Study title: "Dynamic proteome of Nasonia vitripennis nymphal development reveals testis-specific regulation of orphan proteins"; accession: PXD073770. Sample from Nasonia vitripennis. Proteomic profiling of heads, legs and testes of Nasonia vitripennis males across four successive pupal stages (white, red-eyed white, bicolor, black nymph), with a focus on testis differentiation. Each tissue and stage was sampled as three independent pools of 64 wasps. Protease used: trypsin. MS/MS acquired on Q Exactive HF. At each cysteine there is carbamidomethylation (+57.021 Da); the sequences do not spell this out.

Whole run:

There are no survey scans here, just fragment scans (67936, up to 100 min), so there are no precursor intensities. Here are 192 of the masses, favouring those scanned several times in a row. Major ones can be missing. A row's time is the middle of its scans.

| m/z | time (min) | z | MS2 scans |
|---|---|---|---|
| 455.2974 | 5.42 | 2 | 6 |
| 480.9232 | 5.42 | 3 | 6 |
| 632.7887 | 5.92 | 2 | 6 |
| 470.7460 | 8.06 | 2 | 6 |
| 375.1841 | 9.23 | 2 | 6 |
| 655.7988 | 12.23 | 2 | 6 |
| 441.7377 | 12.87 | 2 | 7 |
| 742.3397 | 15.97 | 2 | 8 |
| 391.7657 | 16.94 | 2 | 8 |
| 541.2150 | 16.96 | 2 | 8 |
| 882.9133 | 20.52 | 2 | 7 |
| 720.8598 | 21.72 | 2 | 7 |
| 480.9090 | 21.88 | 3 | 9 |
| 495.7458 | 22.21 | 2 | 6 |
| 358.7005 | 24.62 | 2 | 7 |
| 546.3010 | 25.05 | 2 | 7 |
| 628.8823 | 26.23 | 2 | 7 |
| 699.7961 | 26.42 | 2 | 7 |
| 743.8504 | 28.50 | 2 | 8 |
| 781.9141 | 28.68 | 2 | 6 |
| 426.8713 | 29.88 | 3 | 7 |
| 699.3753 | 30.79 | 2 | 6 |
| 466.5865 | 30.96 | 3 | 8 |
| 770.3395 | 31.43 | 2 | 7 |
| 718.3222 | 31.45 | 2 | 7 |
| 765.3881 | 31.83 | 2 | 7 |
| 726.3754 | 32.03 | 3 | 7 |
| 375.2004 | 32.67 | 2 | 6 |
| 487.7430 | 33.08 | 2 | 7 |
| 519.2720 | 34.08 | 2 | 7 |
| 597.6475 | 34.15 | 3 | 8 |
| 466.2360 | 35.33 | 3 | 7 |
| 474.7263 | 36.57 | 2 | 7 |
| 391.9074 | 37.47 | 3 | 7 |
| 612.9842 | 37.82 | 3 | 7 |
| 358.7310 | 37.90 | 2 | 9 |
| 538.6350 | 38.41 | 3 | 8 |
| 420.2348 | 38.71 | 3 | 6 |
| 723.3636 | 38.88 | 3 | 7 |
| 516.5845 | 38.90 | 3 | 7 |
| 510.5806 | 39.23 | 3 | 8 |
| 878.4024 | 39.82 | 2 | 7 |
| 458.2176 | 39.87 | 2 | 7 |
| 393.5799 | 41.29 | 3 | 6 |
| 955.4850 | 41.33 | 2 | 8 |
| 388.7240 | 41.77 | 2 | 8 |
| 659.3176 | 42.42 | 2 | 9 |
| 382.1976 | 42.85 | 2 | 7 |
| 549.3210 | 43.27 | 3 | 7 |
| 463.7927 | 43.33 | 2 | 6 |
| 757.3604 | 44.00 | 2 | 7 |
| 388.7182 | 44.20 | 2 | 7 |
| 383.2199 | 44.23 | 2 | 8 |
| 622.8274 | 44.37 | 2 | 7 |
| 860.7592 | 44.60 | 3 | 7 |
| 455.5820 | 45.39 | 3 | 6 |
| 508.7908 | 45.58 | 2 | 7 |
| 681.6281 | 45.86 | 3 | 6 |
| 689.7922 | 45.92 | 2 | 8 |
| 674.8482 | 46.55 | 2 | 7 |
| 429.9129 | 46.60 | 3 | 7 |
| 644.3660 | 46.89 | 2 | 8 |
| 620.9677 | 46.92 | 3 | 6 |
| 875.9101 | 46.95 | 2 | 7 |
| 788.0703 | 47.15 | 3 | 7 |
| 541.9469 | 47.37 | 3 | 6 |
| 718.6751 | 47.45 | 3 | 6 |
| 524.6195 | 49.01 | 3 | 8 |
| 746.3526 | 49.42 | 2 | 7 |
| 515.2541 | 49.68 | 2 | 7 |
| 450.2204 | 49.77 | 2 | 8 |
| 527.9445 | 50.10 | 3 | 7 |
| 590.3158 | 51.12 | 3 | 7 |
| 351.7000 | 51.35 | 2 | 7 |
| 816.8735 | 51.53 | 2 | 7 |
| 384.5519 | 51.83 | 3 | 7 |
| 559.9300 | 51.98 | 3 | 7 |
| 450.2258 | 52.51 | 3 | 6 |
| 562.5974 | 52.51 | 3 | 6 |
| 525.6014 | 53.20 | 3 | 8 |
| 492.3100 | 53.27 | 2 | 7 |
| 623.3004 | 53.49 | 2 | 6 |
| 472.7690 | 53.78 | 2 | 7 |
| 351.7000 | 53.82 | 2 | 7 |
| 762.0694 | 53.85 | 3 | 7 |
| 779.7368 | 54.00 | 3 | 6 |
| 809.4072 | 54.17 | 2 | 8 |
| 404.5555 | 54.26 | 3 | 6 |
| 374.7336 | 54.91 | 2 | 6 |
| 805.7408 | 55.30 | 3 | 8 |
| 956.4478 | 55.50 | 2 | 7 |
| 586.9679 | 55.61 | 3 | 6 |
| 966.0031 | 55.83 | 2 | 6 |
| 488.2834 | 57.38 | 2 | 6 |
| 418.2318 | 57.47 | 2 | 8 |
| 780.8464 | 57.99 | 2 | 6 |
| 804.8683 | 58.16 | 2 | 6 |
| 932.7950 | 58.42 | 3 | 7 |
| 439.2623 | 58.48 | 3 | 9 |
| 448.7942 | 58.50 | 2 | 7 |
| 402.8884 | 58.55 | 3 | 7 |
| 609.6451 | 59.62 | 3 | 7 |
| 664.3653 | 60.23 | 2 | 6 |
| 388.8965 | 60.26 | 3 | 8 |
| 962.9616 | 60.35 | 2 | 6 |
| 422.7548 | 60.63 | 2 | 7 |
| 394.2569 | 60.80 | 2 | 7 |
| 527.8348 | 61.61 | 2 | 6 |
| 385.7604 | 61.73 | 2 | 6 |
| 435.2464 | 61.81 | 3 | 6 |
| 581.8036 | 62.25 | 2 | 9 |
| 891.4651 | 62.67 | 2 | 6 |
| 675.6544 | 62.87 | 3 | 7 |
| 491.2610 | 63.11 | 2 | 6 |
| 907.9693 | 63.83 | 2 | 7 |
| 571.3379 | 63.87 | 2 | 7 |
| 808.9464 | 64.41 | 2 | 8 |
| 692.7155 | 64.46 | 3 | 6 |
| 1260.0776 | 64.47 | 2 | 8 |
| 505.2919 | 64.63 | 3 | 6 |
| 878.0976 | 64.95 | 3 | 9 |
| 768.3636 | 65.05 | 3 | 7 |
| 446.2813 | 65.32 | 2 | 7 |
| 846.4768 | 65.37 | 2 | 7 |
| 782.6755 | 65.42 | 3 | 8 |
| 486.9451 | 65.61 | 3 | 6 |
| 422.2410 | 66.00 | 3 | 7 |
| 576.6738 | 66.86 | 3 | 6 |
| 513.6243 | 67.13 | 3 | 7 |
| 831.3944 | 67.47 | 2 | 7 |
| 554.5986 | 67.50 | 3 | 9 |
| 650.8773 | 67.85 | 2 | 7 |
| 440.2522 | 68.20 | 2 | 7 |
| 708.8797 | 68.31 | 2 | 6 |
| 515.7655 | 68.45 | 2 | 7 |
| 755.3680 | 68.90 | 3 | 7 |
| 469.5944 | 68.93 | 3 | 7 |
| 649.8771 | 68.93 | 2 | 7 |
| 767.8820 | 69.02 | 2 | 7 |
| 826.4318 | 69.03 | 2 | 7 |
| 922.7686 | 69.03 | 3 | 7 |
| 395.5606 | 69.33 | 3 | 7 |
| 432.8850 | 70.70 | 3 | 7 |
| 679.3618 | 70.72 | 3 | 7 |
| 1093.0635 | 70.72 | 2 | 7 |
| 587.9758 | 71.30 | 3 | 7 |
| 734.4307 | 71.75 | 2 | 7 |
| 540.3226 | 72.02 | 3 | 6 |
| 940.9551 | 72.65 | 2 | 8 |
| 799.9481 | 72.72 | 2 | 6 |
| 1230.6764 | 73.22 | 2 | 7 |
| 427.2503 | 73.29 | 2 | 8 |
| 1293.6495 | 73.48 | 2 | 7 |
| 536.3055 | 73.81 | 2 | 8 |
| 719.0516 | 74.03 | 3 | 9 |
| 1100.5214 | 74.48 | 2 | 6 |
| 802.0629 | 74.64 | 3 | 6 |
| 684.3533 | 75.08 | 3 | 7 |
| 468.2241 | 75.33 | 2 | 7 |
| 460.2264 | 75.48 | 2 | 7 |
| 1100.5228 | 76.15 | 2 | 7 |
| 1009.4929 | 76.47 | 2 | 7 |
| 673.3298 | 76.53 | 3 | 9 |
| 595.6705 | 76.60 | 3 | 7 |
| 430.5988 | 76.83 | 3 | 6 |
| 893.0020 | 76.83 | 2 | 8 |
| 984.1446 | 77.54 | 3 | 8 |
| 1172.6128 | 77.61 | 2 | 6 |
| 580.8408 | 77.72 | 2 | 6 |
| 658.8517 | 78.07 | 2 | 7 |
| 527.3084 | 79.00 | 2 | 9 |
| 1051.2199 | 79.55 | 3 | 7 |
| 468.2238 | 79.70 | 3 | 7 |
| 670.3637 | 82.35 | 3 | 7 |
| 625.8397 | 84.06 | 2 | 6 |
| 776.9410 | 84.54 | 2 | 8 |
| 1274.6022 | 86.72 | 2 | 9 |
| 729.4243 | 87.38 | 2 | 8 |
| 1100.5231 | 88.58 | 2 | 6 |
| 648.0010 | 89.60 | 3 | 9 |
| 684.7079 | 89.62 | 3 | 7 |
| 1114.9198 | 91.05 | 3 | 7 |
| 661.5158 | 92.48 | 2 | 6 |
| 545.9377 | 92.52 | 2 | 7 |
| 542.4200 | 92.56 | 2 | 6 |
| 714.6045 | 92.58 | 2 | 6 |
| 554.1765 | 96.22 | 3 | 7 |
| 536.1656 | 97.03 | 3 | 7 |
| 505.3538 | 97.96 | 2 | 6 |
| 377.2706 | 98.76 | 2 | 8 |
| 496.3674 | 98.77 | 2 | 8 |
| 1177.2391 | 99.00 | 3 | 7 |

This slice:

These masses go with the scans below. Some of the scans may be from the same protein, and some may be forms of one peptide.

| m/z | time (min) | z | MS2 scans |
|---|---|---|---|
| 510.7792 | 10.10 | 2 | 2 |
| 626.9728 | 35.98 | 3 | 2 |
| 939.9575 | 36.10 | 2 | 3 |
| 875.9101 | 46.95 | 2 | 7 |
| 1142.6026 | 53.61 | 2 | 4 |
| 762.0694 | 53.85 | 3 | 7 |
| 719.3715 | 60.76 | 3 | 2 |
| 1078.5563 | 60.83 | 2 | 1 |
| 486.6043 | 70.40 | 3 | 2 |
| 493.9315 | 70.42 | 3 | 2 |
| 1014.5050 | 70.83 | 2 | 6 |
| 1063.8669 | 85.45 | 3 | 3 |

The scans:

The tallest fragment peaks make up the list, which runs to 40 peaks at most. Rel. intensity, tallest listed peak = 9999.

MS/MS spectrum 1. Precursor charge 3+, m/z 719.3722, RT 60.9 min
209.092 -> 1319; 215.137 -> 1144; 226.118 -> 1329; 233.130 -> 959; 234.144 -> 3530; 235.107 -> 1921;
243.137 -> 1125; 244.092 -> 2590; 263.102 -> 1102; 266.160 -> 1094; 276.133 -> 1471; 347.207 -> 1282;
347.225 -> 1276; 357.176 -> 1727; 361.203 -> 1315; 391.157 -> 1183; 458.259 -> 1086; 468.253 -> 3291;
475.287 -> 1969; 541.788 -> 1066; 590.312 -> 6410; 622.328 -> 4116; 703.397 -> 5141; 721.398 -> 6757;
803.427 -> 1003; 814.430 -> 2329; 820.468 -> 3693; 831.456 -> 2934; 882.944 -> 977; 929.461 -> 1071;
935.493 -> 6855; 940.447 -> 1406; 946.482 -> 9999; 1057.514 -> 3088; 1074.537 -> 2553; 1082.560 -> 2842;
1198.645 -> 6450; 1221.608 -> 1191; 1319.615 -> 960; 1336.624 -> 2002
Assignment: KHQEVVVDFQDQIDQLSK [0.99]
Ions assigned: {"234.144": "y2", "235.107": "internal-DF-28", "244.092": "internal-QD", "263.102": "internal-DF", "266.160": "b2", "276.133": "internal-FQ", "347.225": "y3", "357.176": "internal-QEV", "361.203": "b6(2+)", "391.157": "internal-DFQ", "458.259": "y4-17", "468.253": "b8(2+)", "475.287": "y4", "541.788": "b9(2+)", "590.312": "y5", "622.328": "b5", "703.397": "y6", "721.398": "b6", "814.430": "y7-17", "820.468": "b7", "831.456": "y7", "929.461": "y8-17", "935.493": "b8", "946.482": "y8", "1057.514": "y9-17", "1074.537": "y9", "1082.560": "b9", "1221.608": "y10", "1319.615": "y11-17", "1336.624": "y11"}

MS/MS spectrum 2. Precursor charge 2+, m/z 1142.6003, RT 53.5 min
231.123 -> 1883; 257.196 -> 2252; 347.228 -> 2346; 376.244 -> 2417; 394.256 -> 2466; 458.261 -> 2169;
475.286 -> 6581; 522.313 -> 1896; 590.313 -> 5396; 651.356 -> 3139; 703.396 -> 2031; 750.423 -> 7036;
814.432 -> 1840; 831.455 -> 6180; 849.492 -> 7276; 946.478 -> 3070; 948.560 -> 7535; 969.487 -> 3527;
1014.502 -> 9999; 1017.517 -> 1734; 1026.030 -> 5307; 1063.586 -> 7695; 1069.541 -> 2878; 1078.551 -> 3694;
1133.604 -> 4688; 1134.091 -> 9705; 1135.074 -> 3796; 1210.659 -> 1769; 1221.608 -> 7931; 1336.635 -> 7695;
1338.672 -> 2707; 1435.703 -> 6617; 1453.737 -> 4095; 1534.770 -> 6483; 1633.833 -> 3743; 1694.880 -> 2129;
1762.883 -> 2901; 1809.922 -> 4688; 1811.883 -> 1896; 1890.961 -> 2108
Relative to scan 1, the neutral mass is about 128.09 Da heavier. Recurring here: scan 1's y3, y4, y5, y6, y7, y8, y10 and y11. Moved by the same mass: scan 1's b2 to 394.256 (b3 here), b5 to 750.423 (b6 here), b6 to 849.492 (b7 here), b7 to 948.560 (b8 here), b8 to 1063.586 (b9 here).
Assignment: KKHQEVVVDFQDQIDQLSK [0.99]
Ions assigned: {"257.196": "b2", "347.228": "y3", "376.244": "b3-18", "394.256": "b3", "458.261": "y4-17", "475.286": "y4", "522.313": "b4", "590.313": "y5", "651.356": "b5", "703.396": "y6", "750.423": "b6", "814.432": "y7-17", "831.455": "y7", "849.492": "b7", "946.478": "y8", "948.560": "b8", "969.487": "b16(2+)", "1014.502": "y17(2+)", "1017.517": "b17-17(2+)", "1026.030": "b17(2+)", "1063.586": "b9", "1069.541": "b18(2+)", "1078.551": "y18(2+)", "1134.091": "precursor-17(2+)", "1210.659": "b10", "1221.608": "y10", "1336.635": "y11", "1435.703": "y12", "1453.737": "b12", "1534.770": "y13", "1633.833": "y14", "1694.880": "b14", "1762.883": "y15", "1809.922": "b15"}

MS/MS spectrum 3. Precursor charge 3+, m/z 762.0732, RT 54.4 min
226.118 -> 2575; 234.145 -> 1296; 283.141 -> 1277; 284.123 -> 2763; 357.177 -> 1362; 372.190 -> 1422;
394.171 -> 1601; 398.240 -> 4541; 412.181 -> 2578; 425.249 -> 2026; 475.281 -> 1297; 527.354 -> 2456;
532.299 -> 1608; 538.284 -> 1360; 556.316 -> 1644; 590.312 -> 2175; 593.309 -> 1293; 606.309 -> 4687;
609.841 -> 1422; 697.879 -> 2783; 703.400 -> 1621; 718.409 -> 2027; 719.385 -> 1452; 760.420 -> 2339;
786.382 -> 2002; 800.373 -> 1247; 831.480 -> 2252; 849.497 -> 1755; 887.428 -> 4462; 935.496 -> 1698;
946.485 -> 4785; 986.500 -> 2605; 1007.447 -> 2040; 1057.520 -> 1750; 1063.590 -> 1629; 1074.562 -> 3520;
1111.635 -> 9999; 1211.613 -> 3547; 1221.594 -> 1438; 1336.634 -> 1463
Same neutral mass as scan 2, at another charge. Recurring here: scan 2's b7, b9, y4, y5, y6, y8, y10 and y11.
Assignment: KKHQEVVVDFQDQIDQLSK [0.90]
Ions assigned: {"234.145": "y2", "357.177": "internal-QEV", "425.249": "b7(2+)", "475.281": "y4", "532.299": "b9(2+)", "590.312": "y5", "703.400": "y6", "831.480": "b7-18", "849.497": "b7", "946.485": "y8", "1057.520": "y9-17", "1063.590": "b9", "1221.594": "y10", "1336.634": "y11"}

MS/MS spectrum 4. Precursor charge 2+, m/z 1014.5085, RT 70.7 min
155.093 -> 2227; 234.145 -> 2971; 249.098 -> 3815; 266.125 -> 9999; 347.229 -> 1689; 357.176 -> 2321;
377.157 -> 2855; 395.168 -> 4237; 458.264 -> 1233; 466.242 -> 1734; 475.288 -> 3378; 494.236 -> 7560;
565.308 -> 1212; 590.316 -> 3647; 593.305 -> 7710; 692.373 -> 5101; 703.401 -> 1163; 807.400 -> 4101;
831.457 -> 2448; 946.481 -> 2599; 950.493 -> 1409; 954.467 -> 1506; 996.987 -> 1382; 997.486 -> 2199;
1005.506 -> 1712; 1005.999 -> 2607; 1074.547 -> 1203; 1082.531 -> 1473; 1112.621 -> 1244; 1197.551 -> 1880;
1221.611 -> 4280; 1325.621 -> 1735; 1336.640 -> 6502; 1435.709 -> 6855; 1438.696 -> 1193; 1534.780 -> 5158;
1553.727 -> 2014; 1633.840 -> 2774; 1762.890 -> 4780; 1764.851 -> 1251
Relative to scan 1, the neutral mass is about 128.09 Da lighter. Recurring here: that scan's y4, y5, y6, y7, y8, y9, y10 and y11. Shifted by that mass: that scan's b5 to 494.236 (b4 here), b6 to 593.305 (b5 here), b7 to 692.373 (b6 here), b8 to 807.400 (b7 here), b9 to 954.467 (b8 here).
Assignment: HQEVVVDFQDQIDQLSK [0.99]
Ions assigned: {"234.145": "y2", "249.098": "b2-17", "266.125": "b2", "347.229": "y3", "357.176": "internal-QEV", "377.157": "b3-18", "395.168": "b3", "458.264": "y4-17", "466.242": "a4", "475.288": "y4", "494.236": "b4", "565.308": "a5", "590.316": "y5", "593.305": "b5", "692.373": "b6", "703.401": "y6", "807.400": "b7", "831.457": "y7", "946.481": "y8", "954.467": "b8", "1005.506": "precursor-18(2+)", "1005.999": "precursor-17(2+)", "1074.547": "y9", "1082.531": "b9", "1197.551": "b10", "1221.611": "y10", "1325.621": "b11", "1336.640": "y11", "1435.709": "y12", "1438.696": "b12", "1534.780": "y13", "1553.727": "b13", "1633.840": "y14", "1762.890": "y15"}

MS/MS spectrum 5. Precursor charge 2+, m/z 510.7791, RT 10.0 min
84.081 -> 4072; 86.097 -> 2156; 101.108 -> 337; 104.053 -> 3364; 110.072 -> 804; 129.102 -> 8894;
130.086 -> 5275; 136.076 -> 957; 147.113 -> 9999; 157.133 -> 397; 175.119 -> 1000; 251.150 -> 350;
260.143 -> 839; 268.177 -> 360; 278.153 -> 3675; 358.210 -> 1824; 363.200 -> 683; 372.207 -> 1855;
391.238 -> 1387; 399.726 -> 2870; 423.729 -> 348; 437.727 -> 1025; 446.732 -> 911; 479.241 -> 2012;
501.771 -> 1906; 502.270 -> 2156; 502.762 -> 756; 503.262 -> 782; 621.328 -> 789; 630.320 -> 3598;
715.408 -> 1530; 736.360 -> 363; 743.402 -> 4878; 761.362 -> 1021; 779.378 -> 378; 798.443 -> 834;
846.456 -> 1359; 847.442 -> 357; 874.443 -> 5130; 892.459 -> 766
Assignment: KRDTELMK [0.99]
Ions assigned: {"84.081": "imm K-17", "86.097": "imm L/I", "101.108": "a1", "104.053": "imm M", "129.102": "y1-18", "130.086": "y1-17", "147.113": "y1", "260.143": "y2-18", "268.177": "b2-17", "278.153": "y2", "363.200": "b6-18(2+)", "372.207": "b6(2+)", "391.238": "y3", "437.727": "b7(2+)", "446.732": "y7(2+)", "501.771": "precursor-18(2+)", "502.270": "precursor-17(2+)", "621.328": "y5", "630.320": "b5", "715.408": "a6", "736.360": "y6", "743.402": "b6", "846.456": "a7", "874.443": "b7", "892.459": "y7"}

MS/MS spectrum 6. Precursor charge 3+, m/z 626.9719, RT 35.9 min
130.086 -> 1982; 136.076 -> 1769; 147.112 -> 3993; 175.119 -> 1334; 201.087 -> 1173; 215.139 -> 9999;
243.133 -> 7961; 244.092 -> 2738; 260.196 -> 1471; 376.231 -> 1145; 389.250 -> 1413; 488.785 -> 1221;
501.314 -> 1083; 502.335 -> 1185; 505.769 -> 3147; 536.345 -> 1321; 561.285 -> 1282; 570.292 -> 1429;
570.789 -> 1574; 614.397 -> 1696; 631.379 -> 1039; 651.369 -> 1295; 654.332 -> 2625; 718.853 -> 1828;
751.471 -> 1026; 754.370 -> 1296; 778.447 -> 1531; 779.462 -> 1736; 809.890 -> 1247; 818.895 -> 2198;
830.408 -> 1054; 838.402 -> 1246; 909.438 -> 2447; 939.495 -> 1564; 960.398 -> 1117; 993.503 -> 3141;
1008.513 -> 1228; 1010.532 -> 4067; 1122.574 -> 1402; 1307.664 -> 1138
Assignment: LEEAEGGAESQFEINKK [0.99]
Ions assigned: {"130.086": "y1-17", "147.112": "y1", "201.087": "internal-EA", "215.139": "a2", "243.133": "b2", "244.092": "internal-EGG", "389.250": "y3", "502.335": "y4", "631.379": "y5", "654.332": "y12(2+)", "718.853": "y13(2+)", "754.370": "y14(2+)", "778.447": "y6", "809.890": "y15-18(2+)", "818.895": "y15(2+)", "1122.574": "y9", "1307.664": "y12"}

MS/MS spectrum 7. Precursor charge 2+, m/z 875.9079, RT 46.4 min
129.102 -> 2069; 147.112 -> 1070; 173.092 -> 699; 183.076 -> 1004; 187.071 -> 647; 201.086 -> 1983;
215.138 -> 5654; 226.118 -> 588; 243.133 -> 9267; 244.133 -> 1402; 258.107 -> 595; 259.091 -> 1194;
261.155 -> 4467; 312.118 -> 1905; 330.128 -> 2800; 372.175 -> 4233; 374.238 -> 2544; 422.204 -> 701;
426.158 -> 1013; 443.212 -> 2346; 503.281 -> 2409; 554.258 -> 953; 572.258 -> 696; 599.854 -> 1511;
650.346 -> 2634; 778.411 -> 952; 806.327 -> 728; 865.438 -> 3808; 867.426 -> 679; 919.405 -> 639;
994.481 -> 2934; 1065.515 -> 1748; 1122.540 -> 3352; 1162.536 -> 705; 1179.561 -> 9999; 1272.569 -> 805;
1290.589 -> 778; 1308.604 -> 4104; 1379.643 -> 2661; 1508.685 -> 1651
Compared with scan 6, this peptide measures about 128.09 Da lighter. The peaks in common include that scan's b2 and y1. Shifted by that mass: that scan's y3 to 261.155 (y2 here), y4 to 374.238 (y3 here), y5 to 503.281 (y4 here), y6 to 650.346 (y5 here), y9 to 994.481 (y8 here).
Assignment: LEEAEGGAESQFEINK [0.99]
Ions assigned: {"129.102": "y1-18", "147.112": "y1", "173.092": "internal-EA-28", "183.076": "internal-EA-18", "187.071": "internal-EG", "201.086": "internal-EA", "215.138": "a2", "243.133": "b2", "258.107": "internal-AEG", "259.091": "internal-EE", "261.155": "y2", "312.118": "internal-EEA-18", "330.128": "internal-EEA", "372.175": "b3", "374.238": "y3", "443.212": "b4", "503.281": "y4", "572.258": "b5", "650.346": "y5", "778.411": "y6", "865.438": "y7", "994.481": "y8", "1065.515": "y9", "1122.540": "y10", "1162.536": "y11-17", "1179.561": "y11", "1290.589": "y12-18", "1308.604": "y12", "1379.643": "y13", "1508.685": "y14"}

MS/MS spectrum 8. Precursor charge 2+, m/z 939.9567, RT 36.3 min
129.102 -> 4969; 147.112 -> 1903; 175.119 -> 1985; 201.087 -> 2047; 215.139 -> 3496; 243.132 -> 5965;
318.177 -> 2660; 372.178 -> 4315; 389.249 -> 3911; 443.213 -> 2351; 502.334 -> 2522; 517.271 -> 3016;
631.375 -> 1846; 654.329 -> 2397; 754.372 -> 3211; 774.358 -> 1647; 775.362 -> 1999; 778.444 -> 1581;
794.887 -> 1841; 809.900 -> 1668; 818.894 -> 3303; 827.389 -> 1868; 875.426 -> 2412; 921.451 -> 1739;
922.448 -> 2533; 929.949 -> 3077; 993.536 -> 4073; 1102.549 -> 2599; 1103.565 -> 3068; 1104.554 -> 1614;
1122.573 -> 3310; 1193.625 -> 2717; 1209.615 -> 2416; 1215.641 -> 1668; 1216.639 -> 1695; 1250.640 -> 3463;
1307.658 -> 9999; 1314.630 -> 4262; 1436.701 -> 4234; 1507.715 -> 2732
The same neutral mass as scan 6, at another charge and at about the same time. Shared peaks include that scan's y4, y5, y6, y9, y12, y12(2+), y14(2+) and y15(2+).
Assignment: LEEAEGGAESQFEINKK [0.99]
Ions assigned: {"129.102": "y1-18", "147.112": "y1", "201.087": "internal-EA", "215.139": "a2", "243.132": "b2", "372.178": "b3", "389.249": "y3", "443.213": "b4", "502.334": "y4", "631.375": "y5", "654.329": "y12(2+)", "754.372": "y14(2+)", "778.444": "y6", "818.894": "y15(2+)", "993.536": "y8", "1122.573": "y9", "1193.625": "y10", "1250.640": "y11", "1307.658": "y12", "1436.701": "y13"}

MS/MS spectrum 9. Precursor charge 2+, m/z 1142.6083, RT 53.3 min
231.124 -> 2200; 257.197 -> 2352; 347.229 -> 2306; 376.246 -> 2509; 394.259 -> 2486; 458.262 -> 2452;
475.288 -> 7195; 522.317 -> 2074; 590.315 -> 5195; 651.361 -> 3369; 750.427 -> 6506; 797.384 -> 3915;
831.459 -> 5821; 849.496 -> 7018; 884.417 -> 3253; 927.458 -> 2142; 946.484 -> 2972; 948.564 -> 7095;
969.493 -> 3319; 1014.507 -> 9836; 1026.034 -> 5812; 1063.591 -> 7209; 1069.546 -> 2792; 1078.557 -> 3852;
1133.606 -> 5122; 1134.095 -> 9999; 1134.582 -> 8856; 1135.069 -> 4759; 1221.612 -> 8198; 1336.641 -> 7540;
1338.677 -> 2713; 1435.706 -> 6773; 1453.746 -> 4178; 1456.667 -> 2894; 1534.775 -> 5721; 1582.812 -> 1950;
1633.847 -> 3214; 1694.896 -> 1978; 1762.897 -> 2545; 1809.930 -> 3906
The same neutral mass as scan 3, in a different charge state. Shared peaks include that scan's b7, b9, y4, y5, y8, y10 and y11.
Assignment: KKHQEVVVDFQDQIDQLSK [0.90]
Ions assigned: {"257.197": "b2", "347.229": "y3", "376.246": "b3-18", "394.259": "b3", "458.262": "y4-17", "475.288": "y4", "522.317": "b4", "590.315": "y5", "651.361": "b5", "750.427": "b6", "831.459": "y7", "849.496": "b7", "946.484": "y8", "948.564": "b8", "969.493": "b16(2+)", "1014.507": "y17(2+)", "1026.034": "b17(2+)", "1063.591": "b9", "1069.546": "b18(2+)", "1078.557": "y18(2+)", "1133.606": "precursor-18(2+)", "1134.095": "precursor-17(2+)", "1221.612": "y10", "1336.641": "y11", "1435.706": "y12", "1453.746": "b12", "1534.775": "y13", "1633.847": "y14", "1694.896": "b14", "1762.897": "y15", "1809.930": "b15"}

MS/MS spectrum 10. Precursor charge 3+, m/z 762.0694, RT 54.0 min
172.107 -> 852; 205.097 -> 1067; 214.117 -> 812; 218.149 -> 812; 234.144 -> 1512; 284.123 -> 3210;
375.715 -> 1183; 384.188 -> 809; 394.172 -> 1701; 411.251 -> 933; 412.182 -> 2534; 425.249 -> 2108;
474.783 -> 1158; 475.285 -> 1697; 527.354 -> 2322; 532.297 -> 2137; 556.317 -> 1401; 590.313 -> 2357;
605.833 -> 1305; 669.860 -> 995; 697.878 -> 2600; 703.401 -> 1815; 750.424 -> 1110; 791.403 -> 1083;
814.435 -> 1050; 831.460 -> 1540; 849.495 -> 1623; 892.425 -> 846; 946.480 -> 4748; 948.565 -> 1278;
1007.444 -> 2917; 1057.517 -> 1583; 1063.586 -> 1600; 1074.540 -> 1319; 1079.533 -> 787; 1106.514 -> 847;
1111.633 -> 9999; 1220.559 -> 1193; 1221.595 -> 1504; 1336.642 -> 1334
The same neutral mass as scan 2, at another charge. The peaks in common include that scan's b8, b9, y4, y5, y6, y7, y8 and y11.
Assignment: KKHQEVVVDFQDQIDQLSK [0.99]
Ions assigned: {"234.144": "y2", "375.715": "b6(2+)", "425.249": "b7(2+)", "474.783": "b8(2+)", "475.285": "y4", "532.297": "b9(2+)", "590.313": "y5", "605.833": "b10(2+)", "669.860": "b11(2+)", "703.401": "y6", "750.424": "b6", "791.403": "b13(2+)", "814.435": "y7-17", "831.460": "y7", "849.495": "b7", "946.480": "y8", "948.565": "b8", "1057.517": "y9-17", "1063.586": "b9", "1074.540": "y9", "1336.642": "y11"}

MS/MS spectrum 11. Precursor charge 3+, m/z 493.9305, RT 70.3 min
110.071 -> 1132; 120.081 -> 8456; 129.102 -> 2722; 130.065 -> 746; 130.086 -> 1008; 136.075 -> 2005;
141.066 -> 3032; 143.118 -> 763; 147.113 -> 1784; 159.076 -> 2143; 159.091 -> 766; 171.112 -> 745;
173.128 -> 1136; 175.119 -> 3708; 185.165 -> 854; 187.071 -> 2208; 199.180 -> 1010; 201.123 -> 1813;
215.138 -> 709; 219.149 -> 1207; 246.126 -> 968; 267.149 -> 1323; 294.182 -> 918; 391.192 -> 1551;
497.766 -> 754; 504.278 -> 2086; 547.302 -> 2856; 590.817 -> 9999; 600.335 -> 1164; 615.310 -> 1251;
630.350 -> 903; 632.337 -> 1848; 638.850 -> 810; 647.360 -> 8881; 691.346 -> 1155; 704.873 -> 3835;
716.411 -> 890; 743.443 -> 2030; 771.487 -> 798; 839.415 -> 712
Assignment: unassigned

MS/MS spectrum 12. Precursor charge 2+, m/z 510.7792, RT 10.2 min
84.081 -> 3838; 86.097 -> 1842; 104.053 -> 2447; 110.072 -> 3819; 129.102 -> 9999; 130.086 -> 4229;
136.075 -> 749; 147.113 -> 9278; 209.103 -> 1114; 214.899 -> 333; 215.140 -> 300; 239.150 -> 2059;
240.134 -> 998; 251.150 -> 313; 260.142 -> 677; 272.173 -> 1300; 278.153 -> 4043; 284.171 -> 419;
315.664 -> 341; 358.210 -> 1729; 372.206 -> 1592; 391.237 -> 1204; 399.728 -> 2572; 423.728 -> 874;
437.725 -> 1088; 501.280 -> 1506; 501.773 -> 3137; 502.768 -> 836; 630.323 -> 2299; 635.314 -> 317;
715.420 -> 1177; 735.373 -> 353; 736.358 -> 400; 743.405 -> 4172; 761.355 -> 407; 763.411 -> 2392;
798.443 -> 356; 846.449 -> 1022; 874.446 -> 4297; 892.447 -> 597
The same precursor as scan 5 and at about the same time. Shared peaks include that scan's b6(2+), b7, b7(2+), y1, y2, y3, y6 and y7.
Assignment: KRDTELMK [0.99]
Ions assigned: {"84.081": "imm K-17", "86.097": "imm L/I", "104.053": "imm M", "129.102": "y1-18", "130.086": "y1-17", "147.113": "y1", "260.142": "y2-18", "278.153": "y2", "315.664": "b5(2+)", "372.206": "b6(2+)", "391.237": "y3", "437.725": "b7(2+)", "501.280": "b4", "501.773": "precursor-18(2+)", "630.323": "b5", "736.358": "y6", "743.405": "b6", "846.449": "a7", "874.446": "b7", "892.447": "y7"}

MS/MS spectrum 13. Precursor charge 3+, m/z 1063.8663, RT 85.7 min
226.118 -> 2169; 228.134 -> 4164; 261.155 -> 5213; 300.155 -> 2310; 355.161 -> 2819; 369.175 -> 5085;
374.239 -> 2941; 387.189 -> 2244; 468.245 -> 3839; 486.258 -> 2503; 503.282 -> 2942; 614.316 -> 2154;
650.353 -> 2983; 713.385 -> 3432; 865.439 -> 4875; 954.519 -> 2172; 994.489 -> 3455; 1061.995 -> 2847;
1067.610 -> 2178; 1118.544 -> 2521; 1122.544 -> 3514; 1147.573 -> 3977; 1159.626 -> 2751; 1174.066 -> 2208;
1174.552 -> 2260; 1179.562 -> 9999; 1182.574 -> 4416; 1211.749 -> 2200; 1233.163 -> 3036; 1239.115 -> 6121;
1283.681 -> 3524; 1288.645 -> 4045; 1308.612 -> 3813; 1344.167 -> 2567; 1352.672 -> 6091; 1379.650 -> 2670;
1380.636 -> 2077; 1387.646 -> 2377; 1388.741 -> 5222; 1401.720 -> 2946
Compared with scan 7, the neutral mass is about 1438.78 Da heavier. The peaks in common include that scan's y4, y5, y7, y8, y10, y11, y12 and y13.
Assignment: ADLSVQVIQLSERLEEAEGGAESQFEINK [0.99]
Ions assigned: {"228.134": "internal-VQ", "261.155": "y2", "300.155": "b3", "369.175": "b4-18", "374.239": "y3", "387.189": "b4", "468.245": "b5-18", "486.258": "b5", "503.282": "y4", "614.316": "b6", "650.353": "y5", "713.385": "b7", "865.439": "y7", "954.519": "b9", "994.489": "y8", "1061.995": "y19(2+)", "1067.610": "b10", "1118.544": "y20(2+)", "1122.544": "y10", "1174.066": "y21-17(2+)", "1179.562": "y11", "1182.574": "y21(2+)", "1239.115": "y22(2+)", "1283.681": "b12", "1288.645": "y23(2+)", "1308.612": "y12", "1344.167": "b25(2+)", "1352.672": "y24(2+)", "1379.650": "y13"}

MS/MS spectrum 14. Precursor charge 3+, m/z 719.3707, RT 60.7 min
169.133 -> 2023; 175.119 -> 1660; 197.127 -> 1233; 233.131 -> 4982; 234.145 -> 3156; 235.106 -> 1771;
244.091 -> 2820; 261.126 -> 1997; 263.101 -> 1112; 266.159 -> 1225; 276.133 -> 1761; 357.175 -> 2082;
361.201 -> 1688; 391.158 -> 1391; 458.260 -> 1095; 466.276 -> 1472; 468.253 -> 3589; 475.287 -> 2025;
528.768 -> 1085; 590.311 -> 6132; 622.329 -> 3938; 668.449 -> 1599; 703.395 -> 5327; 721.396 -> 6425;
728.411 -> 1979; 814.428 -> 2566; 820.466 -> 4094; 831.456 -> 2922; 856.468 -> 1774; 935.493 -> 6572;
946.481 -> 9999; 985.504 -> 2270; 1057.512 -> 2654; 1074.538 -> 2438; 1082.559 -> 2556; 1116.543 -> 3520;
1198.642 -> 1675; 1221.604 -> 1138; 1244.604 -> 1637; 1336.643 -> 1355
Same precursor as scan 1 and at about the same time. Shared peaks include that scan's y4, y5, y6, y7, y8, y9, y10 and y11.
Assignment: KHQEVVVDFQDQIDQLSK [0.99]
Ions assigned: {"234.145": "y2", "235.106": "internal-DF-28", "244.091": "internal-QD", "263.101": "internal-DF", "266.159": "b2", "276.133": "internal-FQ", "357.175": "internal-QEV", "361.201": "b6(2+)", "391.158": "internal-DFQ", "458.260": "y4-17", "468.253": "b8(2+)", "475.287": "y4", "528.768": "y9-18(2+)", "590.311": "y5", "622.329": "b5", "703.395": "y6", "721.396": "b6", "814.428": "y7-17", "820.466": "b7", "831.456": "y7", "935.493": "b8", "946.481": "y8", "1057.512": "y9-17", "1074.538": "y9", "1082.559": "b9", "1221.604": "y10", "1336.643": "y11"}

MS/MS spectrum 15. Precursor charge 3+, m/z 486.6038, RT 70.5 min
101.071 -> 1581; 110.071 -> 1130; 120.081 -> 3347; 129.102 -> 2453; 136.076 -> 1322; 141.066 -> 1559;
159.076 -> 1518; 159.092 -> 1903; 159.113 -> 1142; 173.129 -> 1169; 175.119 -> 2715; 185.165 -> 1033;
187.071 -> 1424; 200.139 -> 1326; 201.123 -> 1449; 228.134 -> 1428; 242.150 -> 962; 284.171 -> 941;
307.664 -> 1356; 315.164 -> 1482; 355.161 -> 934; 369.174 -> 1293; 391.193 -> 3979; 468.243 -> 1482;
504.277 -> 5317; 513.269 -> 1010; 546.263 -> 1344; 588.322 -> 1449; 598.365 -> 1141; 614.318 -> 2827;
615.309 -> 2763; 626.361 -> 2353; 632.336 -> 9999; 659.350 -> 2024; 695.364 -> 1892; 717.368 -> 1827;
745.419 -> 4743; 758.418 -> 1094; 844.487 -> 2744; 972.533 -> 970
Assignment: ADLSVQVIQLSER [0.99]
Ions assigned: {"101.071": "imm Q", "159.076": "a2", "173.129": "internal-LS-28", "175.119": "y1", "187.071": "b2", "200.139": "internal-VQ-28", "201.123": "internal-LS", "228.134": "internal-VQ", "242.150": "internal-IQ", "307.664": "y5-18(2+)", "315.164": "internal-SVQ", "369.174": "b4-18", "391.193": "y3", "468.243": "b5-18", "504.277": "y4", "614.318": "b6", "615.309": "y5-17", "632.336": "y5", "745.419": "y6", "844.487": "y7"}

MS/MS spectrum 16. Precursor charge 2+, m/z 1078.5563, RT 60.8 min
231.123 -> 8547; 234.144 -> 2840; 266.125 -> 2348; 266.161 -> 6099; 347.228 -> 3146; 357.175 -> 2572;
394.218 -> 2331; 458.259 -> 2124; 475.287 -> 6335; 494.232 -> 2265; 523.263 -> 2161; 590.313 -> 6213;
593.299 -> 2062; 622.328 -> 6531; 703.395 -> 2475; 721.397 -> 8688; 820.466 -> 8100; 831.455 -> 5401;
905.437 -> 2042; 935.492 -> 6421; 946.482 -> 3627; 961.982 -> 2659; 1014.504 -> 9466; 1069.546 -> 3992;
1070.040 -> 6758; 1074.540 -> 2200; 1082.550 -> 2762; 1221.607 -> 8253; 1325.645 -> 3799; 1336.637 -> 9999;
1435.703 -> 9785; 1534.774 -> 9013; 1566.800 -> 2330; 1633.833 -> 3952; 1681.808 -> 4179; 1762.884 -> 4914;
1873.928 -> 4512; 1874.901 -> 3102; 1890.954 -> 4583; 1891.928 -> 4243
The same neutral mass as scan 1, in a different charge state and at about the same time. Recurring here: that scan's y4, y5, y6, y7, y8, y9, y10 and y11.
Assignment: KHQEVVVDFQDQIDQLSK [0.99]
Ions assigned: {"234.144": "y2", "266.125": "internal-HQ", "266.161": "b2", "347.228": "y3", "357.175": "internal-QEV", "394.218": "b3", "458.259": "y4-17", "475.287": "y4", "494.232": "internal-HQEV", "523.263": "b4", "590.313": "y5", "622.328": "b5", "703.395": "y6", "721.397": "b6", "820.466": "b7", "831.455": "y7", "905.437": "b15(2+)", "935.492": "b8", "946.482": "y8", "961.982": "b16(2+)", "1014.504": "y17(2+)", "1069.546": "precursor-18(2+)", "1070.040": "precursor-17(2+)", "1074.540": "y9", "1082.550": "b9", "1221.607": "y10", "1325.645": "b11", "1336.637": "y11", "1435.703": "y12", "1534.774": "y13", "1566.800": "b13", "1633.833": "y14", "1681.808": "b14", "1762.884": "y15", "1873.928": "y16-17", "1890.954": "y16"}

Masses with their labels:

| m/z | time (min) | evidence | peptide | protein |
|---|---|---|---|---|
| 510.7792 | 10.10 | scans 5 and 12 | KRDTELMK | Paramyosin (A0A7M7H8N9) |
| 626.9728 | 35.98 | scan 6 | LEEAEGGAESQFEINKK | Paramyosin (A0A7M7H8N9) |
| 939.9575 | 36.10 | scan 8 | LEEAEGGAESQFEINKK | Paramyosin (A0A7M7H8N9) |
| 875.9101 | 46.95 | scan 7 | LEEAEGGAESQFEINK | Paramyosin (A0A7M7H8N9) |
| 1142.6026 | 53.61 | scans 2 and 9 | KKHQEVVVDFQDQIDQLSK | Paramyosin (A0A7M7H8N9) |
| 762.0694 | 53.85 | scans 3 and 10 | KKHQEVVVDFQDQIDQLSK | Paramyosin (A0A7M7H8N9) |
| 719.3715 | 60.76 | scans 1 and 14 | KHQEVVVDFQDQIDQLSK | Paramyosin (A0A7M7H8N9) |
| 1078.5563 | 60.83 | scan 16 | KHQEVVVDFQDQIDQLSK | Paramyosin (A0A7M7H8N9) |
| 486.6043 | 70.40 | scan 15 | ADLSVQVIQLSER | Paramyosin (A0A7M7H8N9) |
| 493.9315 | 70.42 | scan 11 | unknown | - |
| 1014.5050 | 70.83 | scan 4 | HQEVVVDFQDQIDQLSK | Paramyosin (A0A7M7H8N9) |
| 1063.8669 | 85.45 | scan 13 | ADLSVQVIQLSERLEEAEGGAESQFEINK | Paramyosin (A0A7M7H8N9) |

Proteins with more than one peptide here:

- Scans 1, 2, 3, 4, 5, 6, 7, 8, 9, 10, 12, 13, 14, 15 and 16: 8 peptides of Paramyosin (100114679, A0A7M7H8N9). These scans cover residues 65-101 and 122-140 of its 877 residues.